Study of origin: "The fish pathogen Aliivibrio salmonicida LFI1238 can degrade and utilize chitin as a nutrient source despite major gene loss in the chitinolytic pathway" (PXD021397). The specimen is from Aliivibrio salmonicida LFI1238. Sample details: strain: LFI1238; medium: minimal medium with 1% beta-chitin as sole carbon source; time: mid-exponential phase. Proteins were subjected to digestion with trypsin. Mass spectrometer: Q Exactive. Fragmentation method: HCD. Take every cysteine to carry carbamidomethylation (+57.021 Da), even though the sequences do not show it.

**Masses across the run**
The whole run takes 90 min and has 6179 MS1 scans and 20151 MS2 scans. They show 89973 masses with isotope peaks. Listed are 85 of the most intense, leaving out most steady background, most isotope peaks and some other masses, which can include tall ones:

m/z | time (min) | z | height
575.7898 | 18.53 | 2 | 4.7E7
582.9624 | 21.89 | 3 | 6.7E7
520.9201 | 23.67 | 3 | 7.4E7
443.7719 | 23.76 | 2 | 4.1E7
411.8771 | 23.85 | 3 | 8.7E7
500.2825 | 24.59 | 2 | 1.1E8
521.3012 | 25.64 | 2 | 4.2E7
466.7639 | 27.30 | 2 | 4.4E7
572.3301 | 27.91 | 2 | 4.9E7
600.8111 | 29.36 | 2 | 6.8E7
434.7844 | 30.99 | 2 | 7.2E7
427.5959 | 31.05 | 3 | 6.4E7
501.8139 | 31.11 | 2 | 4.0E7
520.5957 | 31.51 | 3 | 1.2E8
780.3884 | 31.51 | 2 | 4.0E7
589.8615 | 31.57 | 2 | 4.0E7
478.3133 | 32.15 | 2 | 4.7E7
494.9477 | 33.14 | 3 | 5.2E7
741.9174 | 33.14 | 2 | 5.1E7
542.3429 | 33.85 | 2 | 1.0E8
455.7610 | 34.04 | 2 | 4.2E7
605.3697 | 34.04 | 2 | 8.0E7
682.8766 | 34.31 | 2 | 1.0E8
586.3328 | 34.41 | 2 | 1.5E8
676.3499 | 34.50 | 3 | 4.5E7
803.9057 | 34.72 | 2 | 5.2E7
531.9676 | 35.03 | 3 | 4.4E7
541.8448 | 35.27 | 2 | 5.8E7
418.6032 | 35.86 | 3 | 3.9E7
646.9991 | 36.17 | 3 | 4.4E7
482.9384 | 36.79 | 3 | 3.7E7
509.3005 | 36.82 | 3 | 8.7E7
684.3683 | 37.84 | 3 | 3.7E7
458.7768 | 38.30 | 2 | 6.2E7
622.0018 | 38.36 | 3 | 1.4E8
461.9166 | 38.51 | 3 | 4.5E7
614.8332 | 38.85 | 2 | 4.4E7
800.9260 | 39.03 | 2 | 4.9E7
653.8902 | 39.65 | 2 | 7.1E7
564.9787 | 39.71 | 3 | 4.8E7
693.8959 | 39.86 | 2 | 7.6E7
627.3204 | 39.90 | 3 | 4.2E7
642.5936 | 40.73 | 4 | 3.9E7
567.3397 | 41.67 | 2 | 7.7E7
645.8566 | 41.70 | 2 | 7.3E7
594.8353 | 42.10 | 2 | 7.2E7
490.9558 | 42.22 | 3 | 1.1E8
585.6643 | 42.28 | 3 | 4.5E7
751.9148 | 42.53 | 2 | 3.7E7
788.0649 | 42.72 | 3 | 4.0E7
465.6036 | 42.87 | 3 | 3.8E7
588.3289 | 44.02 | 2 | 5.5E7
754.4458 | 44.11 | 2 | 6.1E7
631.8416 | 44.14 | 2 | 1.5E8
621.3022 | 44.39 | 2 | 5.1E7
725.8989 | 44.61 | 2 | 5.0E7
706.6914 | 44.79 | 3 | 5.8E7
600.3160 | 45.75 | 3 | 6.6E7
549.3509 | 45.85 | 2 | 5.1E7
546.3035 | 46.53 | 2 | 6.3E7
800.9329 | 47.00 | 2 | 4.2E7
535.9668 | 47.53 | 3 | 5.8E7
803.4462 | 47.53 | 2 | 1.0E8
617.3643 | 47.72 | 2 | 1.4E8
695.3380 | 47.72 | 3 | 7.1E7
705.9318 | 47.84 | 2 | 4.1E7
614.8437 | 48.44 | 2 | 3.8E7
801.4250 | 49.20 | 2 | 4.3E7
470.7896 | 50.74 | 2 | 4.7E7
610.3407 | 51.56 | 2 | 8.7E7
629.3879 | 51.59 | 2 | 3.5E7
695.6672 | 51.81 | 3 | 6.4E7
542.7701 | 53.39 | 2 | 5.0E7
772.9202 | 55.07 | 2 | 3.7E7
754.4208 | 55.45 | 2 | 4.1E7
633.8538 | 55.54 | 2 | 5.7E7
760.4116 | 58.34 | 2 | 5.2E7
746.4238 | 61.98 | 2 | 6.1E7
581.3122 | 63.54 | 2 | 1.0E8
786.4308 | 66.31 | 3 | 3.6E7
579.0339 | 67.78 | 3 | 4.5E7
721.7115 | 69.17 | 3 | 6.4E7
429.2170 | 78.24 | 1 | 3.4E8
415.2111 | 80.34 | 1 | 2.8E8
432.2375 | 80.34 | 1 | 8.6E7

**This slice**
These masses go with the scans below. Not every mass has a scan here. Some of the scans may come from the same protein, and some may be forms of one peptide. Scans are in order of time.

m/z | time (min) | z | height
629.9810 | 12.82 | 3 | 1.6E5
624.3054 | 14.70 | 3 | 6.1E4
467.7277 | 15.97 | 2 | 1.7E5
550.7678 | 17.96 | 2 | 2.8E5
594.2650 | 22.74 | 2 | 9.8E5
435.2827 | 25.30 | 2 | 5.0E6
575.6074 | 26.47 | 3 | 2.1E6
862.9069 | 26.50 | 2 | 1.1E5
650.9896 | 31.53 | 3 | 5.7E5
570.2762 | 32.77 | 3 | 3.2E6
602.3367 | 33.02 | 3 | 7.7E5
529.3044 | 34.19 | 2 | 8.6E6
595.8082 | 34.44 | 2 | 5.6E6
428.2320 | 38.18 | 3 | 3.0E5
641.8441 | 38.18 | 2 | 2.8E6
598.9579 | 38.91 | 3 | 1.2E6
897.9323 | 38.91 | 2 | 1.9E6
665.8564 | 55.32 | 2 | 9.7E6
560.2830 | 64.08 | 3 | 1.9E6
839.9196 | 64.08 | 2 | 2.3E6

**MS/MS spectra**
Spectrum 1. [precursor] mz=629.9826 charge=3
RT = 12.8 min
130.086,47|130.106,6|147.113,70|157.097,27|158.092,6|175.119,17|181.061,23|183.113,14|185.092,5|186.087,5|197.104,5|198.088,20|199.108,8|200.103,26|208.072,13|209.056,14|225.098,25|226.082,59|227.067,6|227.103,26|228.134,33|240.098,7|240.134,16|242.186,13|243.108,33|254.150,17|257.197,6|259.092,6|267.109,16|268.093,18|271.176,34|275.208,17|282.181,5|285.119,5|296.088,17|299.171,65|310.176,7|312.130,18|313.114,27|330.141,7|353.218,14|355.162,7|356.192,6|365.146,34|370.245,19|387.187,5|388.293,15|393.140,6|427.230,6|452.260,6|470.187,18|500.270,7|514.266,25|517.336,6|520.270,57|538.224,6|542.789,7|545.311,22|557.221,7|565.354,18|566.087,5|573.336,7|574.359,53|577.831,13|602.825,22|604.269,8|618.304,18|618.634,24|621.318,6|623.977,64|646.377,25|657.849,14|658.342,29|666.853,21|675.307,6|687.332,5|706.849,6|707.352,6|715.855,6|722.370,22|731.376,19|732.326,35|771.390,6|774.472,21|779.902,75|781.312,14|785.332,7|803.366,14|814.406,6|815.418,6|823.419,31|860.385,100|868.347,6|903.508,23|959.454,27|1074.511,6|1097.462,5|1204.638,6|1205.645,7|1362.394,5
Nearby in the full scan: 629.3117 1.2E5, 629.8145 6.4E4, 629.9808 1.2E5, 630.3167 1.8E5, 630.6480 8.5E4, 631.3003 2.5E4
Ions assigned:
| m/z | ion |
|---|---|
| 130.086 | y1-NH3 |
| 147.113 | y1 |
| 157.097 | int SP-CO |
| 185.092 | int SP |
| 199.108 | int PE-CO |
| 225.098 | b2-H2O |
| 226.082 | b2-NH3 |
| 227.103 | int PE |
| 242.186 | int LK |
| 243.108 | b2 |
| 257.197 | y2-H2O |
| 259.092 | int EE |
| 275.208 | y2 |
| 312.130 | b3-H2O |
| 313.114 | b3-NH3 |
| 330.141 | b3 |
| 355.162 | int PEQ |
| 387.187 | int EKE |
| 388.293 | y3 |
| 452.260 | y7^2 |
| 470.187 | int PEQD |
| 500.270 | int KEEL |
| 517.336 | y4 |
| 520.270 | y13^3 |
| 538.224 | b5-H2O |
| 545.311 | y9^2 |
| 557.221 | int PEQDS |
| 602.825 | y10^2 |
| 623.977 | parent-H2O^3 |
| 646.377 | y5 |
| 657.849 | y11-H2O^2 |
| 658.342 | y11-NH3^2 |
| 666.853 | y11^2 |
| 722.370 | y12-H2O^2 |
| 731.376 | y12^2 |
| 771.390 | y13-NH3^2 |
| 774.472 | y6 |
| 779.902 | y13^2 |
| 781.312 | b7-H2O |
| 814.406 | y14-H2O^2 |
| 823.419 | y14^2 |
| 868.347 | b8-H2O |
| 903.508 | y7 |
| 1204.638 | y10 |
| 1205.645 | y10 M+1 |
Likeliest peptide: QNSPEQDSVEKEELKK
Confidence: very strong, 99%
Lower-ranked matches: n/a
Protein: Lipoprotein NlpI (nlpI, B6ENE7)

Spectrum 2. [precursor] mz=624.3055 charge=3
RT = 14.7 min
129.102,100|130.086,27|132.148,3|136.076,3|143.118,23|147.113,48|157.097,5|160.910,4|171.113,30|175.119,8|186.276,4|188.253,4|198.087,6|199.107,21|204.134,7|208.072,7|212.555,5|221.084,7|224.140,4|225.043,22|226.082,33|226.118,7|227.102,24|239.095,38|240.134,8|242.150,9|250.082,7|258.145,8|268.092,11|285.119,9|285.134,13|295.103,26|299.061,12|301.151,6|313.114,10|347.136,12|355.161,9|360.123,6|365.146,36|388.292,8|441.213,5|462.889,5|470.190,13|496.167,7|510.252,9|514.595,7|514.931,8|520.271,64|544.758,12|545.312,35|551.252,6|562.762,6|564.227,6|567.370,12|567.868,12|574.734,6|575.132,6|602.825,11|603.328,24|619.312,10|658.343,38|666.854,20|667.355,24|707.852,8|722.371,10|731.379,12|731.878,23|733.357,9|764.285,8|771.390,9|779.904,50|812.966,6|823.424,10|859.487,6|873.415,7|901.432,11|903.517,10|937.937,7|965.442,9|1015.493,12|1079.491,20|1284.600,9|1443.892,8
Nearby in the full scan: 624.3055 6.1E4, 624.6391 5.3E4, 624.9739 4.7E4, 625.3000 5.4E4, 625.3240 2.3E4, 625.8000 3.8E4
Relative to scan 1, this peptide measures about 17.03 Da lighter. The peaks in common include scan 1's y7, y9^2, y10^2, y11^2, y12^2, y13^2, y13^3 and y14^2. Moved by the same mass: scan 1's b2 to 226.082, b3 to 313.114.
Ions assigned:
| m/z | ion |
|---|---|
| 129.102 | y1-H2O |
| 130.086 | y1-NH3 |
| 147.113 | y1 |
| 198.087 | a2 |
| 208.072 | b2-H2O |
| 226.082 | b2 |
| 285.119 | a3 |
| 295.103 | b3-H2O |
| 313.114 | b3 |
| 355.161 | int PEQ |
| 388.292 | y3 |
| 470.190 | int PEQD |
| 520.271 | y13^3 |
| 545.312 | y9^2 |
| 602.825 | y10^2 |
| 658.343 | y11-NH3^2 |
| 666.854 | y11^2 |
| 667.355 | y11^2 M+1 |
| 722.371 | y12-H2O^2 |
| 731.379 | y12^2 |
| 764.285 | b7-H2O |
| 771.390 | y13-NH3^2 |
| 779.904 | y13^2 |
| 823.424 | y14^2 |
| 903.517 | y7 |
Likeliest peptide: (-17.03)-QNSPEQDSVEKEELKK
Confidence: very strong, 99%
Lower-ranked matches: n/a
Protein: Lipoprotein NlpI (nlpI, B6ENE7)

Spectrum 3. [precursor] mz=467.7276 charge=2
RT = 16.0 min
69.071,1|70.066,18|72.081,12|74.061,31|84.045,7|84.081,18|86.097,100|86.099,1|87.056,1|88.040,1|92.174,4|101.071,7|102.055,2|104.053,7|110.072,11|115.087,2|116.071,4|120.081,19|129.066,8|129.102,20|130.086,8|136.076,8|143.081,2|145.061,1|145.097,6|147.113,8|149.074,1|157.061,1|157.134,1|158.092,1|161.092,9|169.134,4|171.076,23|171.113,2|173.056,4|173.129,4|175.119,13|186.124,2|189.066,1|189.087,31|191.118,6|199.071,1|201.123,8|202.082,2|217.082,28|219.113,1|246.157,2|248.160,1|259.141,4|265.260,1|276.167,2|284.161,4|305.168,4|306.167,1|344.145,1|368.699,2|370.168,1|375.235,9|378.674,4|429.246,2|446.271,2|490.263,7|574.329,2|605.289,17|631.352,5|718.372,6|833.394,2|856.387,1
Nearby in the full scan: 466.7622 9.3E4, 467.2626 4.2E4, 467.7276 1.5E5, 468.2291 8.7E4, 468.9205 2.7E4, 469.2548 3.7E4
Ions assigned:
| m/z | ion |
|---|---|
| 72.081 | V immonium |
| 74.061 | a1 |
| 86.097 | L/I immonium |
| 88.040 | D immonium |
| 158.092 | y1-NH3 |
| 173.129 | int VT-CO |
| 175.119 | y1 |
| 189.087 | a2 |
| 199.071 | b2-H2O |
| 201.123 | int VT |
| 217.082 | b2 |
| 259.141 | y2-NH3 |
| 276.167 | y2 |
| 344.145 | int DID |
| 375.235 | y3 |
| 490.263 | y4 |
| 605.289 | y5 |
| 718.372 | y6 |
| 833.394 | y7 |
Likeliest peptide: TDIDDVTR
Confidence: very strong, 99%
Lower-ranked matches: n/a
Protein: Lipoprotein NlpI (nlpI, B6ENE7)

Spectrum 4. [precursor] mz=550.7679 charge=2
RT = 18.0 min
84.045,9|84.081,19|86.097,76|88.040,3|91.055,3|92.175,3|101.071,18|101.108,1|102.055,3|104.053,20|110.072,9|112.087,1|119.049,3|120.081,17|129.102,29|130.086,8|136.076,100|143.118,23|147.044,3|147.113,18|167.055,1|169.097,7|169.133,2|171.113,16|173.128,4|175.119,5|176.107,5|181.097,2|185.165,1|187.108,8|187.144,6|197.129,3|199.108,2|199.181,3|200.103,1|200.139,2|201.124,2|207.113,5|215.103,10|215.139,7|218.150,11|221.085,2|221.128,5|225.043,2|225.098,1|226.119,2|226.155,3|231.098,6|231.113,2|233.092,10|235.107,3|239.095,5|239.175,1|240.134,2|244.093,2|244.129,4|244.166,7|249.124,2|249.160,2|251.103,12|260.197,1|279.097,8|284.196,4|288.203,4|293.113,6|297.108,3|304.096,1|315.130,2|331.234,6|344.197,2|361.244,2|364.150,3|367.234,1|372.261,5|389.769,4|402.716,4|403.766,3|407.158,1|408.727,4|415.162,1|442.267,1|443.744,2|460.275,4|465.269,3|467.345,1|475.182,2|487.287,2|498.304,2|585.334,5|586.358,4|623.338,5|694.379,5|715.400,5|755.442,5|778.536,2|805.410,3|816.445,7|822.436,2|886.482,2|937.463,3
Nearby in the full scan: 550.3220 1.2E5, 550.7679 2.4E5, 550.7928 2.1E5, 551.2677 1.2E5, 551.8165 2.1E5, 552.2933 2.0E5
Ions assigned:
| m/z | ion |
|---|---|
| 84.045 | E-H2O immonium |
| 84.081 | K-NH3 immonium |
| 86.097 | L/I immonium |
| 88.040 | D immonium |
| 101.071 | Q immonium |
| 101.108 | K immonium |
| 102.055 | E immonium |
| 129.102 | y1-H2O |
| 130.086 | y1-NH3 |
| 136.076 | Y immonium |
| 147.113 | y1 |
| 200.139 | y2-H2O |
| 201.124 | y2-NH3 |
| 218.150 | y2 |
| 251.103 | a2 |
| 279.097 | b2 |
| 315.130 | int DQA |
| 331.234 | y3 |
| 364.150 | int AYE |
| 402.716 | y7-H2O^2 |
| 407.158 | b3 |
| 442.267 | y4-H2O |
| 460.275 | y4 |
| 623.338 | y5 |
| 694.379 | y6 |
| 805.410 | y7-NH3 |
| 822.436 | y7 |
| 937.463 | y8 |
Likeliest peptide: YDQAYEIAK
Confidence: very strong, 99%
Lower-ranked matches: n/a
Protein: Lipoprotein NlpI (nlpI, B6ENE7)
Looks chimeric with: GLLTEVDKPK, 2+, precursor 550.32. Ions: b2 171.113, y2 244.166, b3 284.196, y3 372.261, y4 487.287, y5 586.358, y6 715.400, y7 816.445

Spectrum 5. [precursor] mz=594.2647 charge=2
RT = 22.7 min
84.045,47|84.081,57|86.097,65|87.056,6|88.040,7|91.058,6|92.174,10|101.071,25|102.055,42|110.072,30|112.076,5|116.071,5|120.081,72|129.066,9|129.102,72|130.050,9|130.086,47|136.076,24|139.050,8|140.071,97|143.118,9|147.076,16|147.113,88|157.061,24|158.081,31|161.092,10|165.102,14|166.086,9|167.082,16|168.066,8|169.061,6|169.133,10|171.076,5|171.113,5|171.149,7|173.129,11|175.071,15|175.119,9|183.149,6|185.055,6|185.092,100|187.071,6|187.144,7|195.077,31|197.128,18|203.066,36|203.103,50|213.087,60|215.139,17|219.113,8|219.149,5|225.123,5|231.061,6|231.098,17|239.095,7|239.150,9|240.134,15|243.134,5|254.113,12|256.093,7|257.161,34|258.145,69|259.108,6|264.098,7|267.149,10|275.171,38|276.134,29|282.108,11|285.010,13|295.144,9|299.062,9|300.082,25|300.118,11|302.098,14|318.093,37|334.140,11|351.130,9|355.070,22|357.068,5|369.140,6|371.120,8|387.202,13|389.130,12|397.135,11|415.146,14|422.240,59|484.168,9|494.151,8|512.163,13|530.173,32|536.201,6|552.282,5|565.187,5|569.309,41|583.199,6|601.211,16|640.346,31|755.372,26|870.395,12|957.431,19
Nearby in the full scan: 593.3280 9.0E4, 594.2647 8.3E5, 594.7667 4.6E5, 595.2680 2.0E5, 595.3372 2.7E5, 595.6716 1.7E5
Ions assigned:
| m/z | ion |
|---|---|
| 84.045 | E-H2O immonium |
| 84.081 | K-NH3 immonium |
| 88.040 | D immonium |
| 101.071 | Q immonium |
| 102.055 | a1 |
| 120.081 | F immonium |
| 129.102 | y1-H2O |
| 130.086 | y1-NH3 |
| 147.113 | y1 |
| 203.103 | a2 |
| 213.087 | b2-H2O |
| 231.098 | b2 |
| 257.161 | y2-H2O |
| 258.145 | y2-NH3 |
| 275.171 | y2 |
| 300.082 | int SDD-H2O |
| 300.118 | b3-H2O |
| 302.098 | int DDA |
| 318.093 | int SDD |
| 334.140 | int DAF |
| 389.130 | int SDDA |
| 415.146 | b4-H2O |
| 422.240 | y3 |
| 530.173 | b5-H2O |
| 552.282 | y4-NH3 |
| 569.309 | y4 |
| 601.211 | b6-H2O |
| 640.346 | y5 |
| 755.372 | y6 |
| 870.395 | y7 |
| 957.431 | y8 |
Likeliest peptide: ETSDDAFFQK
Confidence: very strong, 99%
Lower-ranked matches: n/a
Protein: Lipoprotein NlpI (nlpI, B6ENE7)

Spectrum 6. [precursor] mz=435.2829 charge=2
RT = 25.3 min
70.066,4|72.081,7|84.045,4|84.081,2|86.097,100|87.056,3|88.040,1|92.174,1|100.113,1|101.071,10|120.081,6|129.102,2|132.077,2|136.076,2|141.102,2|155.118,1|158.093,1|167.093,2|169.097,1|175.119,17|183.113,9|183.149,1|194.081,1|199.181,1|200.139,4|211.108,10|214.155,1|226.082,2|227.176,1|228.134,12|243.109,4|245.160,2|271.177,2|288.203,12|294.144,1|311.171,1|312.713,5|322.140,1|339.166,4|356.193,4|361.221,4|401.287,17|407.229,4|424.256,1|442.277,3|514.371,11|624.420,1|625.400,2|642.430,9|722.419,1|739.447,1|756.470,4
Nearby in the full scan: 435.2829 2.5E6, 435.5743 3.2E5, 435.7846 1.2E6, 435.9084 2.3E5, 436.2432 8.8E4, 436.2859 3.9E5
Ions assigned:
| m/z | ion |
|---|---|
| 84.045 | Q-NH3 immonium |
| 86.097 | L/I immonium |
| 87.056 | N immonium |
| 101.071 | Q immonium |
| 158.093 | y1-NH3 |
| 175.119 | y1 |
| 199.181 | int LL-CO |
| 200.139 | a2 |
| 211.108 | b2-NH3 |
| 227.176 | int LL |
| 228.134 | b2 |
| 243.109 | int NQ |
| 271.177 | y2-NH3 |
| 288.203 | y2 |
| 339.166 | b3-NH3 |
| 356.193 | b3 |
| 401.287 | y3 |
| 514.371 | y4 |
| 625.400 | y5-NH3 |
| 642.430 | y5 |
| 739.447 | y6-NH3 |
| 756.470 | y6 |
Likeliest peptide: LNQLLLR
Confidence: very strong, 99%
Lower-ranked matches: n/a
Protein: Lipoprotein NlpI (nlpI, B6ENE7)

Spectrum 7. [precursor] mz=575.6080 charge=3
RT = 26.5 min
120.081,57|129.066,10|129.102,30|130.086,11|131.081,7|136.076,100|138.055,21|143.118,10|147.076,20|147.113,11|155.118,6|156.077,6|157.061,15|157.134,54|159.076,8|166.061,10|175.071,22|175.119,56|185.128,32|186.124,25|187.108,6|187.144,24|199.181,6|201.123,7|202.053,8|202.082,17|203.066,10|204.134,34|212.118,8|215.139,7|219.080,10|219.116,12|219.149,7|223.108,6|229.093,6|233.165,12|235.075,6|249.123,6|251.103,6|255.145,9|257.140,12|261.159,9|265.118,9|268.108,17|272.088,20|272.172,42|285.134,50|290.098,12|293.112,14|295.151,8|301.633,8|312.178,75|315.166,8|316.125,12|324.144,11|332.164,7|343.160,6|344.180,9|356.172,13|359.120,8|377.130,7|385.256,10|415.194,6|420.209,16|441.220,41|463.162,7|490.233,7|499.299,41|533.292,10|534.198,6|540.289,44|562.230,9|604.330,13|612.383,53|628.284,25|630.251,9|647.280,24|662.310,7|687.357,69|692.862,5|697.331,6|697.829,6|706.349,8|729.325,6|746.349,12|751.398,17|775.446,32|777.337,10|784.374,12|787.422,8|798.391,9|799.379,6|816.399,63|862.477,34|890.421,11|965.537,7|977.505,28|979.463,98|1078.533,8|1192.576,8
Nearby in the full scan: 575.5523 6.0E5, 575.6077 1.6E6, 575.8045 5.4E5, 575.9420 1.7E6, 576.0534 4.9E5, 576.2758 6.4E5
Ions assigned:
| m/z | ion |
|---|---|
| 120.081 | F immonium |
| 136.076 | Y immonium |
| 157.134 | a2 |
| 175.119 | y1 |
| 185.128 | b2 |
| 202.082 | int SN |
| 219.080 | int AM(+15.99) |
| 229.093 | int NN |
| 235.075 | int M(+15.99)S |
| 265.118 | int YE-CO |
| 293.112 | int YE |
| 295.151 | y2-NH3 |
| 312.178 | y2 |
| 316.125 | int SNN |
| 332.164 | b3 |
| 344.180 | y5^2 |
| 415.194 | int SNNV |
| 441.220 | y3 |
| 463.162 | int M(+15.99)SNN |
| 490.233 | y7^2 |
| 540.289 | y4 |
| 630.251 | b6-NH3 |
| 647.280 | b6 |
| 687.357 | y5 |
| 697.331 | y11^2 |
| 697.829 | y11^2 M+1 |
| 729.325 | b7-NH3 |
| 746.349 | b7 |
| 798.391 | y6-H2O |
| 799.379 | y6-NH3 |
| 816.399 | y6 |
| 979.463 | y7 |
| 1078.533 | y8 |
| 1192.576 | y9 |
Likeliest peptide: LAM(+15.99)SNNVYEFVEHR
Confidence: very strong, 99%
Lower-ranked matches: n/a
Protein: Lipoprotein NlpI (nlpI, B6ENE7)
Looks chimeric with: FHAGTNVGIGKDHTLFALSEGK, 4+, precursor 575.55. Ions: y1 147.113, y2 204.134, b2 285.134, b3 356.172, y4 420.209, y5 533.292, y6 604.330, b6 628.284, y7 751.398, b8 784.374

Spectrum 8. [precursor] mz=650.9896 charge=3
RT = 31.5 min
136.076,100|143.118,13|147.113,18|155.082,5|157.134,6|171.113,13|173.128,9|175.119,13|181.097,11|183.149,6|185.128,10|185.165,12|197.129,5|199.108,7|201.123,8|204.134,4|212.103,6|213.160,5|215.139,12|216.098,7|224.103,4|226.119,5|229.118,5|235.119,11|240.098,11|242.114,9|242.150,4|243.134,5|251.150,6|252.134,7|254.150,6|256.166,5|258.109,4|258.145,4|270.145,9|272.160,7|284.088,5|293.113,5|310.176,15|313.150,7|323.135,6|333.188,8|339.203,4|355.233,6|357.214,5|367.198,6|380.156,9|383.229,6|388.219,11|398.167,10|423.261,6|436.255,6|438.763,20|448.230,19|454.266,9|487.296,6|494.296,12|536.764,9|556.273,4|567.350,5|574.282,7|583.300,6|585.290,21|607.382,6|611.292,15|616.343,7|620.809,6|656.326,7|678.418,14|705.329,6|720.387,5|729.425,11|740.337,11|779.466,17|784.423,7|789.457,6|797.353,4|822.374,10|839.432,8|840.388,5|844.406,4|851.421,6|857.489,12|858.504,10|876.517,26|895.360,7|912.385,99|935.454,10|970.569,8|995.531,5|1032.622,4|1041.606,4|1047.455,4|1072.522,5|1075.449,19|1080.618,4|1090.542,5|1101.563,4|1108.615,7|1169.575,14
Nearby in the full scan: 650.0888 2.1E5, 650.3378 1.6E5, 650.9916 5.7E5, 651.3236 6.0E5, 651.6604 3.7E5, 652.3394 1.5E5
Ions assigned:
| m/z | ion |
|---|---|
| 136.076 | Y immonium |
| 147.113 | y1 |
| 157.134 | int AI-CO |
| 171.113 | int PT-CO |
| 181.097 | int PT-H2O |
| 185.128 | int AI |
| 199.108 | int PT |
| 252.134 | int PTA-H2O |
| 256.166 | int AIA |
| 270.145 | int PTA |
| 293.113 | int YE |
| 310.176 | y2 |
| 357.214 | int TAIA |
| 383.229 | int PTAI |
| 423.261 | y3 |
| 438.763 | y8^2 |
| 448.230 | b3 |
| 454.266 | int PTAIA |
| 494.296 | y4 |
| 567.350 | int PTAIAL |
| 583.300 | a4 |
| 607.382 | y5 |
| 611.292 | b4 |
| 678.418 | y6 |
| 740.337 | b5 |
| 779.466 | y7 |
| 797.353 | b6 |
| 858.504 | y8-H2O |
| 876.517 | y8 |
| 895.360 | b7-NH3 |
| 912.385 | b7 |
| 1047.455 | a8 |
| 1075.449 | b8 |
Likeliest peptide: RYQYEGDYPTAIALYK
Confidence: very strong, 99%
Lower-ranked matches: n/a
Protein: Lipoprotein NlpI (nlpI, B6ENE7)

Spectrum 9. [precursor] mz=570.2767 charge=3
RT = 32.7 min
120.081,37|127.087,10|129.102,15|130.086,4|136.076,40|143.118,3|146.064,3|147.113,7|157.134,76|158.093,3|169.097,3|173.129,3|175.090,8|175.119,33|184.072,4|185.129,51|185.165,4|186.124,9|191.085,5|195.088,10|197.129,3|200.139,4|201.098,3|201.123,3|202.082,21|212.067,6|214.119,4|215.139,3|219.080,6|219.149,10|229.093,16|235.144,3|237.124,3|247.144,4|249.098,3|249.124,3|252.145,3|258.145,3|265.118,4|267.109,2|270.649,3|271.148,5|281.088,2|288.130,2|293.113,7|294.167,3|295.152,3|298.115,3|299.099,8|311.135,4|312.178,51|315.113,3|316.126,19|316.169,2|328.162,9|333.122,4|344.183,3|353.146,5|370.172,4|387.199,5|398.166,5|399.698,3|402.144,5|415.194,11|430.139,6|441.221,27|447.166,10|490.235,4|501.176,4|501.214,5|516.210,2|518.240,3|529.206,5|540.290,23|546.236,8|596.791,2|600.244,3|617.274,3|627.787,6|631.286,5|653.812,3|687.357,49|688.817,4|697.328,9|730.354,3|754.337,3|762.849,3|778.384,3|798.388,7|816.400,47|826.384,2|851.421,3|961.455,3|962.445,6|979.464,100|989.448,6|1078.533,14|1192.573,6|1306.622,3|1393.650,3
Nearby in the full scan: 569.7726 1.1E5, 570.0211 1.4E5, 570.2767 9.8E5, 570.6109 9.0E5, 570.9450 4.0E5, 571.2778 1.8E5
Relative to scan 7, this peptide measures about 15.99 Da lighter. Recurring here: that scan's y5, y5^2, y6, y7, y7^2, y8, y9 and y11^2. Shifted by that mass: scan 7's b3 to 316.169, b6 to 631.286, b7 to 730.354.
Ions assigned:
| m/z | ion |
|---|---|
| 120.081 | F immonium |
| 136.076 | Y immonium |
| 157.134 | a2 |
| 158.093 | y1-NH3 |
| 175.119 | y1 |
| 184.072 | int SN-H2O |
| 185.129 | b2 |
| 186.124 | int NV-CO |
| 191.085 | int MS-CO |
| 201.098 | int NN-CO |
| 202.082 | int SN |
| 214.119 | int NV |
| 219.080 | int MS |
| 219.149 | int FV-CO |
| 229.093 | int NN |
| 247.144 | int FV |
| 249.098 | int EH-H2O |
| 265.118 | int YE-CO |
| 267.109 | int EH |
| 270.649 | y4^2 |
| 293.113 | int YE |
| 294.167 | y2-H2O |
| 295.152 | y2-NH3 |
| 298.115 | int SNN-H2O |
| 312.178 | y2 |
| 315.113 | int MSN-H2O |
| 316.126 | int SNN |
| 316.169 | b3 |
| 328.162 | int NNV |
| 333.122 | int MSN |
| 344.183 | y5^2 |
| 399.698 | y6-H2O^2 |
| 415.194 | int SNNV |
| 441.221 | y3 |
| 447.166 | int MSNN |
| 490.235 | y7^2 |
| 540.290 | y4 |
| 596.791 | y9^2 |
| 631.286 | b6 |
| 653.812 | y10^2 |
| 687.357 | y5 |
| 688.817 | y11-NH3^2 |
| 697.328 | y11^2 |
| 730.354 | b7 |
| 754.337 | y12-NH3^2 |
| 762.849 | y12^2 |
| 798.388 | y6-H2O |
| 816.400 | y6 |
| 961.455 | y7-H2O |
| 962.445 | y7-NH3 |
| 979.464 | y7 |
| 1078.533 | y8 |
| 1192.573 | y9 |
| 1306.622 | y10 |
| 1393.650 | y11 |
Likeliest peptide: LAMSNNVYEFVEHR
Confidence: very strong, 99%
Lower-ranked matches: n/a
Protein: Lipoprotein NlpI (nlpI, B6ENE7)

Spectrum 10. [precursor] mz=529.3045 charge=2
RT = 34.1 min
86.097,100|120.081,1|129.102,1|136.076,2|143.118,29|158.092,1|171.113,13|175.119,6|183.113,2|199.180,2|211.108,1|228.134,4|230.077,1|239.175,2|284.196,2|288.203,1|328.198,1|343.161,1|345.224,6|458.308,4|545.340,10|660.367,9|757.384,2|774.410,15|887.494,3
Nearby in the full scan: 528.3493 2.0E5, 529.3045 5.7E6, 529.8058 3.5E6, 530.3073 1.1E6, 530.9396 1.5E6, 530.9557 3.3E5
Ions assigned:
| m/z | ion |
|---|---|
| 86.097 | L/I immonium |
| 143.118 | a2 |
| 158.092 | y1-NH3 |
| 171.113 | b2 |
| 175.119 | y1 |
| 228.134 | int IN |
| 230.077 | int ND |
| 284.196 | b3 |
| 288.203 | y2 |
| 328.198 | y3-NH3 |
| 343.161 | int IND |
| 345.224 | y3 |
| 458.308 | y4 |
| 545.340 | y5 |
| 660.367 | y6 |
| 757.384 | y7-NH3 |
| 774.410 | y7 |
| 887.494 | y8 |
Likeliest peptide: GLINDSLGLR
Confidence: very strong, 99%
Lower-ranked matches: n/a
Protein: Lipoprotein NlpI (nlpI, B6ENE7)

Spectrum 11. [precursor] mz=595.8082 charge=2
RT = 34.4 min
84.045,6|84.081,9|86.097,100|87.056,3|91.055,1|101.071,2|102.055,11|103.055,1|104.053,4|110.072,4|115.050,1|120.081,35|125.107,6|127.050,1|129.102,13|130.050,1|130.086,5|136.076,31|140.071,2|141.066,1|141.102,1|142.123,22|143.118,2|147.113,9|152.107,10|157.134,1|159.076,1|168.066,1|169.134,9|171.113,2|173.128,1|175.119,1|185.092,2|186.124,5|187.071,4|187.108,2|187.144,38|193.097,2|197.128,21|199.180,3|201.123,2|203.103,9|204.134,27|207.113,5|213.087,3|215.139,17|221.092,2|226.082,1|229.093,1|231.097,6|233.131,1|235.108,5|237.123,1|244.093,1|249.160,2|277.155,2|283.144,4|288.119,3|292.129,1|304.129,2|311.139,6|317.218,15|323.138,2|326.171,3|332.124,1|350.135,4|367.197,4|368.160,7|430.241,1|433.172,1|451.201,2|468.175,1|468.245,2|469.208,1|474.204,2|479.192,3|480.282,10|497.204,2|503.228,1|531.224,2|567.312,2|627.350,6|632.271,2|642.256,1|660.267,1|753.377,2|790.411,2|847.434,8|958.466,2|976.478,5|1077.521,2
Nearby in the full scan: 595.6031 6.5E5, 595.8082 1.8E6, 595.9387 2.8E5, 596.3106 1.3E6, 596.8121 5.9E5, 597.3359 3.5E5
Ions assigned:
| m/z | ion |
|---|---|
| 84.045 | E-H2O immonium |
| 84.081 | K-NH3 immonium |
| 86.097 | L/I immonium |
| 102.055 | E immonium |
| 120.081 | F immonium |
| 129.102 | y1-H2O |
| 130.086 | y1-NH3 |
| 136.076 | Y immonium |
| 143.118 | int LG-CO |
| 147.113 | y1 |
| 159.076 | int EG-CO |
| 171.113 | int LG |
| 186.124 | y2-H2O |
| 187.071 | int EG |
| 187.108 | y2-NH3 |
| 187.144 | a2 |
| 193.097 | int GY-CO |
| 197.128 | b2-H2O |
| 203.103 | int TE-CO |
| 204.134 | y2 |
| 213.087 | int TE-H2O |
| 215.139 | b2 |
| 221.092 | int GY |
| 231.097 | int TE |
| 249.160 | int YL-CO |
| 277.155 | int YL |
| 283.144 | int YF-CO |
| 288.119 | int TEG |
| 311.139 | int YF |
| 317.218 | y3 |
| 326.171 | b3-H2O |
| 332.124 | int EGY-H2O |
| 350.135 | int EGY |
| 368.160 | int GYF |
| 474.204 | int YFY |
| 480.282 | y4 |
| 497.204 | int EGYF |
| 531.224 | int GYFY |
| 627.350 | y5 |
| 790.411 | y6 |
| 847.434 | y7 |
| 958.466 | y8-H2O |
| 976.478 | y8 |
| 1077.521 | y9 |
Likeliest peptide: LTEGYFYLGK
Confidence: very strong, 99%
Lower-ranked matches: n/a
Protein: Lipoprotein NlpI (nlpI, B6ENE7)

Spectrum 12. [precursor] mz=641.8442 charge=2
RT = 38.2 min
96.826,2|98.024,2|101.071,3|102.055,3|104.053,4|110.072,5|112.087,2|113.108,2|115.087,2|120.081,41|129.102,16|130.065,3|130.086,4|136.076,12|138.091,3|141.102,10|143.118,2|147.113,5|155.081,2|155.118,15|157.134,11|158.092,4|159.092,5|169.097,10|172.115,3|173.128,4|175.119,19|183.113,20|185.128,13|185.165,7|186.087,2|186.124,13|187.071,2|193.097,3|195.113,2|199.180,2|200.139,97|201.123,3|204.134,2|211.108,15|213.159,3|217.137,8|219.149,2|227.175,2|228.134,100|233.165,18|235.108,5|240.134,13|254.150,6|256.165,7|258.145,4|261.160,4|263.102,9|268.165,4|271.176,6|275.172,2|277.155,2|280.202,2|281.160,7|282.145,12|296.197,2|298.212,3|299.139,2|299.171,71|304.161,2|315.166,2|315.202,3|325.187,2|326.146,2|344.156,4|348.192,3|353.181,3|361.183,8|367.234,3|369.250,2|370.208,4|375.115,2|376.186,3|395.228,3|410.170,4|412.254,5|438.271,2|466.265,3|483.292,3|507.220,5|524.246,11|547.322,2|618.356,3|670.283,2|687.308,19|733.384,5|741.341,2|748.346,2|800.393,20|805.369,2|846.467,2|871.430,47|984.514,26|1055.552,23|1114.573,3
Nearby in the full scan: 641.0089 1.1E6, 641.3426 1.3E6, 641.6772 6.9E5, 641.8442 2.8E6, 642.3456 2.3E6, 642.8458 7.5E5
Ions assigned:
| m/z | ion |
|---|---|
| 102.055 | E immonium |
| 112.087 | R-NH3 immonium |
| 136.076 | Y immonium |
| 157.134 | int LA-CO |
| 158.092 | y1-NH3 |
| 175.119 | y1 |
| 185.128 | int LA |
| 187.071 | int GE |
| 200.139 | a2 |
| 211.108 | b2-NH3 |
| 228.134 | b2 |
| 256.165 | int AIA |
| 271.176 | a3 |
| 277.155 | int LY |
| 281.160 | b3-H2O |
| 282.145 | b3-NH3 |
| 298.212 | int LAI |
| 299.171 | b3 |
| 304.161 | y2 |
| 344.156 | y5^2 |
| 348.192 | int ALY |
| 361.183 | y3 |
| 369.250 | int LAIA |
| 395.228 | b4-NH3 |
| 412.254 | b4 |
| 466.265 | b5-NH3 |
| 483.292 | b5 |
| 507.220 | y4-NH3 |
| 524.246 | y4 |
| 670.283 | y5-NH3 |
| 687.308 | y5 |
| 800.393 | y6 |
| 871.430 | y7 |
| 984.514 | y8 |
| 1055.552 | y9 |
Likeliest peptide: NLAIALYYGER
Confidence: very strong, 99%
Lower-ranked matches: n/a
Protein: Lipoprotein NlpI (nlpI, B6ENE7)

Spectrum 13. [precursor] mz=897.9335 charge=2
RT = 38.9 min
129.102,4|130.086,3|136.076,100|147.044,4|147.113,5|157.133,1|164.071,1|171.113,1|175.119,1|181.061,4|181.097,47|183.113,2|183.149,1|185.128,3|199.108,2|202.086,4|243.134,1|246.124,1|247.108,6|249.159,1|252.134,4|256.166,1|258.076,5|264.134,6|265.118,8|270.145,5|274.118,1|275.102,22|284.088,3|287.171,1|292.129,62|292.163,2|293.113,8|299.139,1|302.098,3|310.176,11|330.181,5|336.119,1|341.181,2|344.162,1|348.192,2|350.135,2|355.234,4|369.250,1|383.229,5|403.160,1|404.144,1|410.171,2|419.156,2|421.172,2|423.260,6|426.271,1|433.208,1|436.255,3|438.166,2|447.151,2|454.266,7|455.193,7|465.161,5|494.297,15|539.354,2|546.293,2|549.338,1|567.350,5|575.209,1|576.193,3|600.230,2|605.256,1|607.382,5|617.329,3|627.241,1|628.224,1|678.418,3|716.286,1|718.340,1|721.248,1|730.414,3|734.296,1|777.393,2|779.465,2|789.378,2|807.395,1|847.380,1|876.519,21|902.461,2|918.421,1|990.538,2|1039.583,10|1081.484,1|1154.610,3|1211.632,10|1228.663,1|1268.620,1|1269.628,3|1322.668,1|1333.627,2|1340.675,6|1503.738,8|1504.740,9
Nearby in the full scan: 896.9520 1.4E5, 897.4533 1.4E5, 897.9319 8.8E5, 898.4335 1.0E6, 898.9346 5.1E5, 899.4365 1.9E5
Relative to scan 8, this peptide measures about 156.09 Da lighter. Shared peaks include that scan's y1, y2, y3, y4, y5, y6, y7 and y8. Moved by the same mass: that scan's b3 to 292.129 (b2 here), b4 to 455.193 (b3 here).
Ions assigned:
| m/z | ion |
|---|---|
| 129.102 | y1-H2O |
| 130.086 | y1-NH3 |
| 136.076 | Y immonium |
| 147.113 | y1 |
| 157.133 | int AI-CO |
| 171.113 | int PT-CO |
| 181.097 | int PT-H2O |
| 185.128 | int AI |
| 199.108 | int PT |
| 252.134 | int PTA-H2O |
| 256.166 | int AIA |
| 264.134 | a2 |
| 265.118 | int YE-CO |
| 270.145 | int PTA |
| 274.118 | b2-H2O |
| 275.102 | b2-NH3 |
| 284.088 | int EGD-H2O |
| 292.129 | b2 |
| 293.113 | int YE |
| 302.098 | int EGD |
| 310.176 | y2 |
| 336.119 | int GDY |
| 348.192 | int ALY |
| 350.135 | int YEG |
| 369.250 | int AIAL |
| 383.229 | int PTAI |
| 403.160 | int QYE-H2O |
| 421.172 | int QYE |
| 423.260 | y3 |
| 433.208 | int YPTA |
| 438.166 | b3-NH3 |
| 454.266 | int PTAIA |
| 455.193 | b3 |
| 465.161 | int YEGD |
| 494.297 | y4 |
| 567.350 | int PTAIAL |
| 607.382 | y5 |
| 678.418 | y6 |
| 779.465 | y7 |
| 807.395 | y14-H2O^2 |
| 876.519 | y8 |
| 1039.583 | y9 |
| 1154.610 | y10 |
| 1211.632 | y11 |
| 1322.668 | y12-H2O |
| 1340.675 | y12 |
| 1503.738 | y13 |
| 1504.740 | y13 M+1 |
Likeliest peptide: YQYEGDYPTAIALYK
Confidence: very strong, 99%
Lower-ranked matches: n/a
Protein: Lipoprotein NlpI (nlpI, B6ENE7)

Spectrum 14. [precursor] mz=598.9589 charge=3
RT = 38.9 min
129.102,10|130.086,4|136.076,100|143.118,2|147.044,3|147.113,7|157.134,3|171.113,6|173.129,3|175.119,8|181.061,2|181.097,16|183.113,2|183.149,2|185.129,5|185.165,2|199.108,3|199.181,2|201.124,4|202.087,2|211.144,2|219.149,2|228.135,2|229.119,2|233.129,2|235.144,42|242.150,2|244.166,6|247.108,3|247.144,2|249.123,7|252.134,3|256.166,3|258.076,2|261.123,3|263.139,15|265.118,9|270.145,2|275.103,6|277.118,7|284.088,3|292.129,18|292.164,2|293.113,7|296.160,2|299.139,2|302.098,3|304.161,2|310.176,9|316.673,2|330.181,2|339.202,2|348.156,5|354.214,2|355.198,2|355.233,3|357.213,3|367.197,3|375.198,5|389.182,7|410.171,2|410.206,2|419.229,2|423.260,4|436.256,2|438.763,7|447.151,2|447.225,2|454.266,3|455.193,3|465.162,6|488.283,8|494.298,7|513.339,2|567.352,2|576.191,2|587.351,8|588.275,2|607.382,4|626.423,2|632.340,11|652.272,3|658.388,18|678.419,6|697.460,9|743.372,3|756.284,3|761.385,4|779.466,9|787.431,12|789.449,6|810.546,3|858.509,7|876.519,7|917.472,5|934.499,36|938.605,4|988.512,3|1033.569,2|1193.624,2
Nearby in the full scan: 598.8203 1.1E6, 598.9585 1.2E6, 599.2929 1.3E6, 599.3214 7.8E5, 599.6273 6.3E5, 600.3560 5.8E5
Same neutral mass as scan 13, at another charge and at about the same time. Recurring here: that scan's y1, y2, y3, y4, y5, y6, y7 and y8.
Ions assigned:
| m/z | ion |
|---|---|
| 129.102 | y1-H2O |
| 130.086 | y1-NH3 |
| 136.076 | Y immonium |
| 147.113 | y1 |
| 252.134 | int PTA-H2O |
| 256.166 | int AIA |
| 270.145 | int PTA |
| 275.103 | b2-NH3 |
| 284.088 | int EGD-H2O |
| 292.129 | b2 |
| 292.164 | y2-H2O |
| 302.098 | int EGD |
| 310.176 | y2 |
| 357.213 | int TAIA |
| 423.260 | y3 |
| 438.763 | y8^2 |
| 454.266 | int PTAIA |
| 455.193 | b3 |
| 465.162 | int YEGD |
| 494.298 | y4 |
| 567.352 | int PTAIAL |
| 607.382 | y5 |
| 678.419 | y6 |
| 743.372 | y13-H2O^2 |
| 756.284 | b6 |
| 779.466 | y7 |
| 858.509 | y8-H2O |
| 876.519 | y8 |
| 1193.624 | y11-H2O |
Likeliest peptide: YQYEGDYPTAIALYK
Confidence: very strong, 99%
Lower-ranked matches: n/a
Protein: Lipoprotein NlpI (nlpI, B6ENE7)
Looks chimeric with: YVFEAVLAER, 2+, precursor 598.82. Ions: y1 175.119, b2 263.139, y2 304.161, y3 375.198, b3 410.206, y4 488.283, y5 587.351, y6 658.388, y7 787.431, y8 934.499, y9 1033.569

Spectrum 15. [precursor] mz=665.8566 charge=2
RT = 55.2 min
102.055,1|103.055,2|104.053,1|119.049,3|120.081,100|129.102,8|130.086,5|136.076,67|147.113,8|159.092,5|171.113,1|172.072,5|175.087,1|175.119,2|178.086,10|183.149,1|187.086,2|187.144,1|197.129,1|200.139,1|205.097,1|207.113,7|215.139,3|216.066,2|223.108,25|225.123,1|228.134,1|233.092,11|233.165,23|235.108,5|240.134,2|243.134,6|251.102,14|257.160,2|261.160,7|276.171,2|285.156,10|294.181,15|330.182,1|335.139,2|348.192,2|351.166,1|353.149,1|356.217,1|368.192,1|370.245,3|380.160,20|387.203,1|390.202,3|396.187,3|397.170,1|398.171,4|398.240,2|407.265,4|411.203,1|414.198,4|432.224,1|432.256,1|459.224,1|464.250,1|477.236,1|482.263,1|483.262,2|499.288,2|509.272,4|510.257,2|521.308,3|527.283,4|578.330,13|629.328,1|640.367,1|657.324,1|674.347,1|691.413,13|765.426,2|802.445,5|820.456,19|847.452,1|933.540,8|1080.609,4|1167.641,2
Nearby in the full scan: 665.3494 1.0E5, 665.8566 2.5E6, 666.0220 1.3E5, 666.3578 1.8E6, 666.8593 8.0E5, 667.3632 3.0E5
Ions assigned:
| m/z | ion |
|---|---|
| 102.055 | E immonium |
| 120.081 | F immonium |
| 129.102 | y1-H2O |
| 130.086 | y1-NH3 |
| 136.076 | Y immonium |
| 147.113 | y1 |
| 171.113 | int LG |
| 172.072 | int GN |
| 200.139 | int NI-CO |
| 207.113 | int SF-CO |
| 215.139 | int IE-CO |
| 223.108 | a2 |
| 225.123 | int IE-H2O |
| 228.134 | int NI |
| 233.092 | b2-H2O |
| 233.165 | int FI-CO |
| 235.108 | int SF |
| 243.134 | int IE |
| 251.102 | b2 |
| 261.160 | int FI |
| 276.171 | y2-H2O |
| 285.156 | int LGN |
| 294.181 | y2 |
| 330.182 | int SFI-H2O |
| 348.192 | int SFI |
| 356.217 | int IEL |
| 380.160 | b3-H2O |
| 390.202 | int FIE |
| 398.171 | b3 |
| 398.240 | int LGNI |
| 407.265 | y3 |
| 414.198 | int ELGN |
| 432.224 | int GNIF |
| 477.236 | int SFIE |
| 521.308 | y4 |
| 578.330 | y5 |
| 691.413 | y6 |
| 802.445 | y7-H2O |
| 820.456 | y7 |
| 933.540 | y8 |
| 1080.609 | y9 |
| 1167.641 | y10 |
Likeliest peptide: YSFIELGNIFK
Confidence: very strong, 99%
Lower-ranked matches: n/a
Protein: Lipoprotein NlpI (nlpI, B6ENE7)

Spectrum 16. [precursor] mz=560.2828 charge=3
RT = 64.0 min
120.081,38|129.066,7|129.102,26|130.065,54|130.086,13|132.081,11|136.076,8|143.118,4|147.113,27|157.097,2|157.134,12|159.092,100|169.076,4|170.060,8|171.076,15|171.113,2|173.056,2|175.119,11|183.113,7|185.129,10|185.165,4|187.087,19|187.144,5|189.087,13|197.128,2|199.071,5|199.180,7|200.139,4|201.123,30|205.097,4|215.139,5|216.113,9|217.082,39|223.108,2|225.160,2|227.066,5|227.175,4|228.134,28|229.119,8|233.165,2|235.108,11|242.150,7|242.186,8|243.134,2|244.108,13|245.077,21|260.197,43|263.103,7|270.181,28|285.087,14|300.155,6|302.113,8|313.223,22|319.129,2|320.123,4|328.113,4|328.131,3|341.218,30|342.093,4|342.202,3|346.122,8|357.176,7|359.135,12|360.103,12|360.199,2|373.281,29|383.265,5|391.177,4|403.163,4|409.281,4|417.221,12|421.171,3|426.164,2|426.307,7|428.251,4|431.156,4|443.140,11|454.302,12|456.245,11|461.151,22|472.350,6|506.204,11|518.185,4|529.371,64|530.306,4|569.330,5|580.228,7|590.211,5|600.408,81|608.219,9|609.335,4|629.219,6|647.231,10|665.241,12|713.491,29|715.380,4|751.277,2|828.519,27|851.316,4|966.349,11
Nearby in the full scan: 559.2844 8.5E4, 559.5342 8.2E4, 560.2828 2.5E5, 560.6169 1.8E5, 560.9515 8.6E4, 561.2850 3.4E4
Ions assigned:
| m/z | ion |
|---|---|
| 120.081 | F immonium |
| 129.066 | int AG |
| 129.102 | y1-H2O |
| 130.086 | y1-NH3 |
| 147.113 | y1 |
| 157.097 | int GV |
| 157.134 | int LA-CO |
| 159.092 | W immonium |
| 185.129 | int LA |
| 187.144 | y3^2 |
| 189.087 | a2 |
| 199.071 | b2-H2O |
| 199.180 | int IL-CO |
| 201.123 | int DL-CO |
| 205.097 | int FG |
| 216.113 | int GW-CO |
| 217.082 | b2 |
| 227.066 | int DE-H2O |
| 227.175 | int IL |
| 228.134 | int AGV |
| 229.119 | int DL |
| 235.108 | int DF-CO |
| 242.150 | int LAG |
| 242.186 | y2-H2O |
| 244.108 | int GW |
| 245.077 | int DE |
| 260.197 | y2 |
| 263.103 | int DF |
| 270.181 | int GVI |
| 300.155 | int DLA |
| 302.113 | int WD |
| 320.123 | int DFG |
| 328.113 | b3-H2O |
| 341.218 | int LAGV |
| 342.093 | int DED-H2O |
| 346.122 | b3 |
| 357.176 | int DLAG |
| 359.135 | int GWD |
| 360.103 | int DED |
| 373.281 | y3 |
| 383.265 | int GVIL |
| 391.177 | int FGW |
| 443.140 | b4-H2O |
| 461.151 | b4 |
| 472.350 | y4 |
| 506.204 | int DFGW |
| 529.371 | y5 |
| 580.228 | a5 |
| 590.211 | b5-H2O |
| 600.408 | y6 |
| 608.219 | b5 |
| 647.231 | b6-H2O |
| 665.241 | b6 |
| 713.491 | y7 |
| 828.519 | y8 |
| 851.316 | b7 |
| 966.349 | b8 |
Likeliest peptide: TDEDFGWDLAGVILK
Confidence: very strong, 99%
Lower-ranked matches: n/a
Protein: Lipoprotein NlpI (nlpI, B6ENE7)

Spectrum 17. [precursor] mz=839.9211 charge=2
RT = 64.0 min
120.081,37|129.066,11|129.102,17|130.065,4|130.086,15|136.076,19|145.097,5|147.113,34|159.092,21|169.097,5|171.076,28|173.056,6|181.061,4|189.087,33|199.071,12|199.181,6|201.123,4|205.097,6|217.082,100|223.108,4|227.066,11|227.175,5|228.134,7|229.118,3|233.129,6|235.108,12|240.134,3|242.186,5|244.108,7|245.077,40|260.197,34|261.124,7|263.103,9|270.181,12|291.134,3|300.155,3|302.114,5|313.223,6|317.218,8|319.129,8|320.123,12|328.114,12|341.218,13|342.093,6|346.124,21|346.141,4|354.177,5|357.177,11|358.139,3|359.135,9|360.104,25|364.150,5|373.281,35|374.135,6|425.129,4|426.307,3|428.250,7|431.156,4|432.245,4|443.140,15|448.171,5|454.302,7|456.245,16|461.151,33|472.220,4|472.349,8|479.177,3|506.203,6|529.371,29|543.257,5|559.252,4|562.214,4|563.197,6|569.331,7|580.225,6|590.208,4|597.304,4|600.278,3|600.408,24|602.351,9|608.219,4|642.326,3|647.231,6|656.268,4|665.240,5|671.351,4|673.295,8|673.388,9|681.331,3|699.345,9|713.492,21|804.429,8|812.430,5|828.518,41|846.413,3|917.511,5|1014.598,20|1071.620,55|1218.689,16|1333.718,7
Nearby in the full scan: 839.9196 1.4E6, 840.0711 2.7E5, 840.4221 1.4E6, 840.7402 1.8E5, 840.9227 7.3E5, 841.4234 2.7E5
Same neutral mass as scan 16, in a different charge state and at about the same time. Recurring here: that scan's y1, y2, y3, y4, y5, y6, y7 and y8.
Ions assigned:
| m/z | ion |
|---|---|
| 120.081 | F immonium |
| 129.066 | int AG |
| 129.102 | y1-H2O |
| 130.086 | y1-NH3 |
| 147.113 | y1 |
| 159.092 | W immonium |
| 189.087 | a2 |
| 199.071 | b2-H2O |
| 199.181 | int IL-CO |
| 201.123 | int DL-CO |
| 205.097 | int FG |
| 217.082 | b2 |
| 227.066 | int DE-H2O |
| 227.175 | int IL |
| 228.134 | int AGV |
| 229.118 | int DL |
| 235.108 | int DF-CO |
| 242.186 | y2-H2O |
| 244.108 | int GW |
| 245.077 | int DE |
| 260.197 | y2 |
| 263.103 | int DF |
| 270.181 | int GVI |
| 300.155 | int DLA |
| 302.114 | int WD |
| 320.123 | int DFG |
| 328.114 | b3-H2O |
| 341.218 | int LAGV |
| 342.093 | int DED-H2O |
| 346.124 | b3 |
| 357.177 | int DLAG |
| 359.135 | int GWD |
| 360.104 | int DED |
| 373.281 | y3 |
| 443.140 | b4-H2O |
| 461.151 | b4 |
| 472.220 | int GWDL |
| 472.349 | y4 |
| 506.203 | int DFGW |
| 529.371 | y5 |
| 580.225 | a5 |
| 590.208 | b5-H2O |
| 600.408 | y6 |
| 608.219 | b5 |
| 647.231 | b6-H2O |
| 665.240 | b6 |
| 713.492 | y7 |
| 828.518 | y8 |
| 1014.598 | y9 |
| 1071.620 | y10 |
| 1218.689 | y11 |
| 1333.718 | y12 |
Likeliest peptide: TDEDFGWDLAGVILK
Confidence: very strong, 99%
Lower-ranked matches: n/a
Protein: Lipoprotein NlpI (nlpI, B6ENE7)

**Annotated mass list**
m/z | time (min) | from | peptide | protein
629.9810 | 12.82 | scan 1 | QNSPEQDSVEKEELKK | nlpI
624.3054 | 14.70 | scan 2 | (-17.03)-QNSPEQDSVEKEELKK | nlpI
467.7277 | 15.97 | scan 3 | TDIDDVTR | nlpI
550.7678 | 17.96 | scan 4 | YDQAYEIAK | nlpI
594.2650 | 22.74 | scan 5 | ETSDDAFFQK | nlpI
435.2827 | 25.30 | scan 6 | LNQLLLR | nlpI
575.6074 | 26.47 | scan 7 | LAM(+15.99)SNNVYEFVEHR | nlpI
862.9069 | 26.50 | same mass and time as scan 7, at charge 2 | LAM(+15.99)SNNVYEFVEHR | nlpI
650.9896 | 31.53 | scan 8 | RYQYEGDYPTAIALYK | nlpI
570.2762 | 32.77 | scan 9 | LAMSNNVYEFVEHR | nlpI
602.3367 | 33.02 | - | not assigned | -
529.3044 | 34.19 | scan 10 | GLINDSLGLR | nlpI
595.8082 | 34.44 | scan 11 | LTEGYFYLGK | nlpI
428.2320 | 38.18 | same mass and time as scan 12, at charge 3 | NLAIALYYGER | nlpI
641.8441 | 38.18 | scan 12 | NLAIALYYGER | nlpI
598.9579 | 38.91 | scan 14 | YQYEGDYPTAIALYK | nlpI
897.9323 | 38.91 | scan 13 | YQYEGDYPTAIALYK | nlpI
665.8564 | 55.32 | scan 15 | YSFIELGNIFK | nlpI
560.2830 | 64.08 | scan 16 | TDEDFGWDLAGVILK | nlpI
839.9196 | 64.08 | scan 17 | TDEDFGWDLAGVILK | nlpI

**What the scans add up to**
- Scans 1, 2, 3, 4, 5, 6, 7, 8, 9, 10, 11, 12, 13, 14, 15, 16 and 17: 13 peptides of Lipoprotein NlpI (nlpI, B6ENE7). These scans cover residues 49-63, 71-80, 137-156, 196-220, 235-285 and 307-322 of its 327 residues.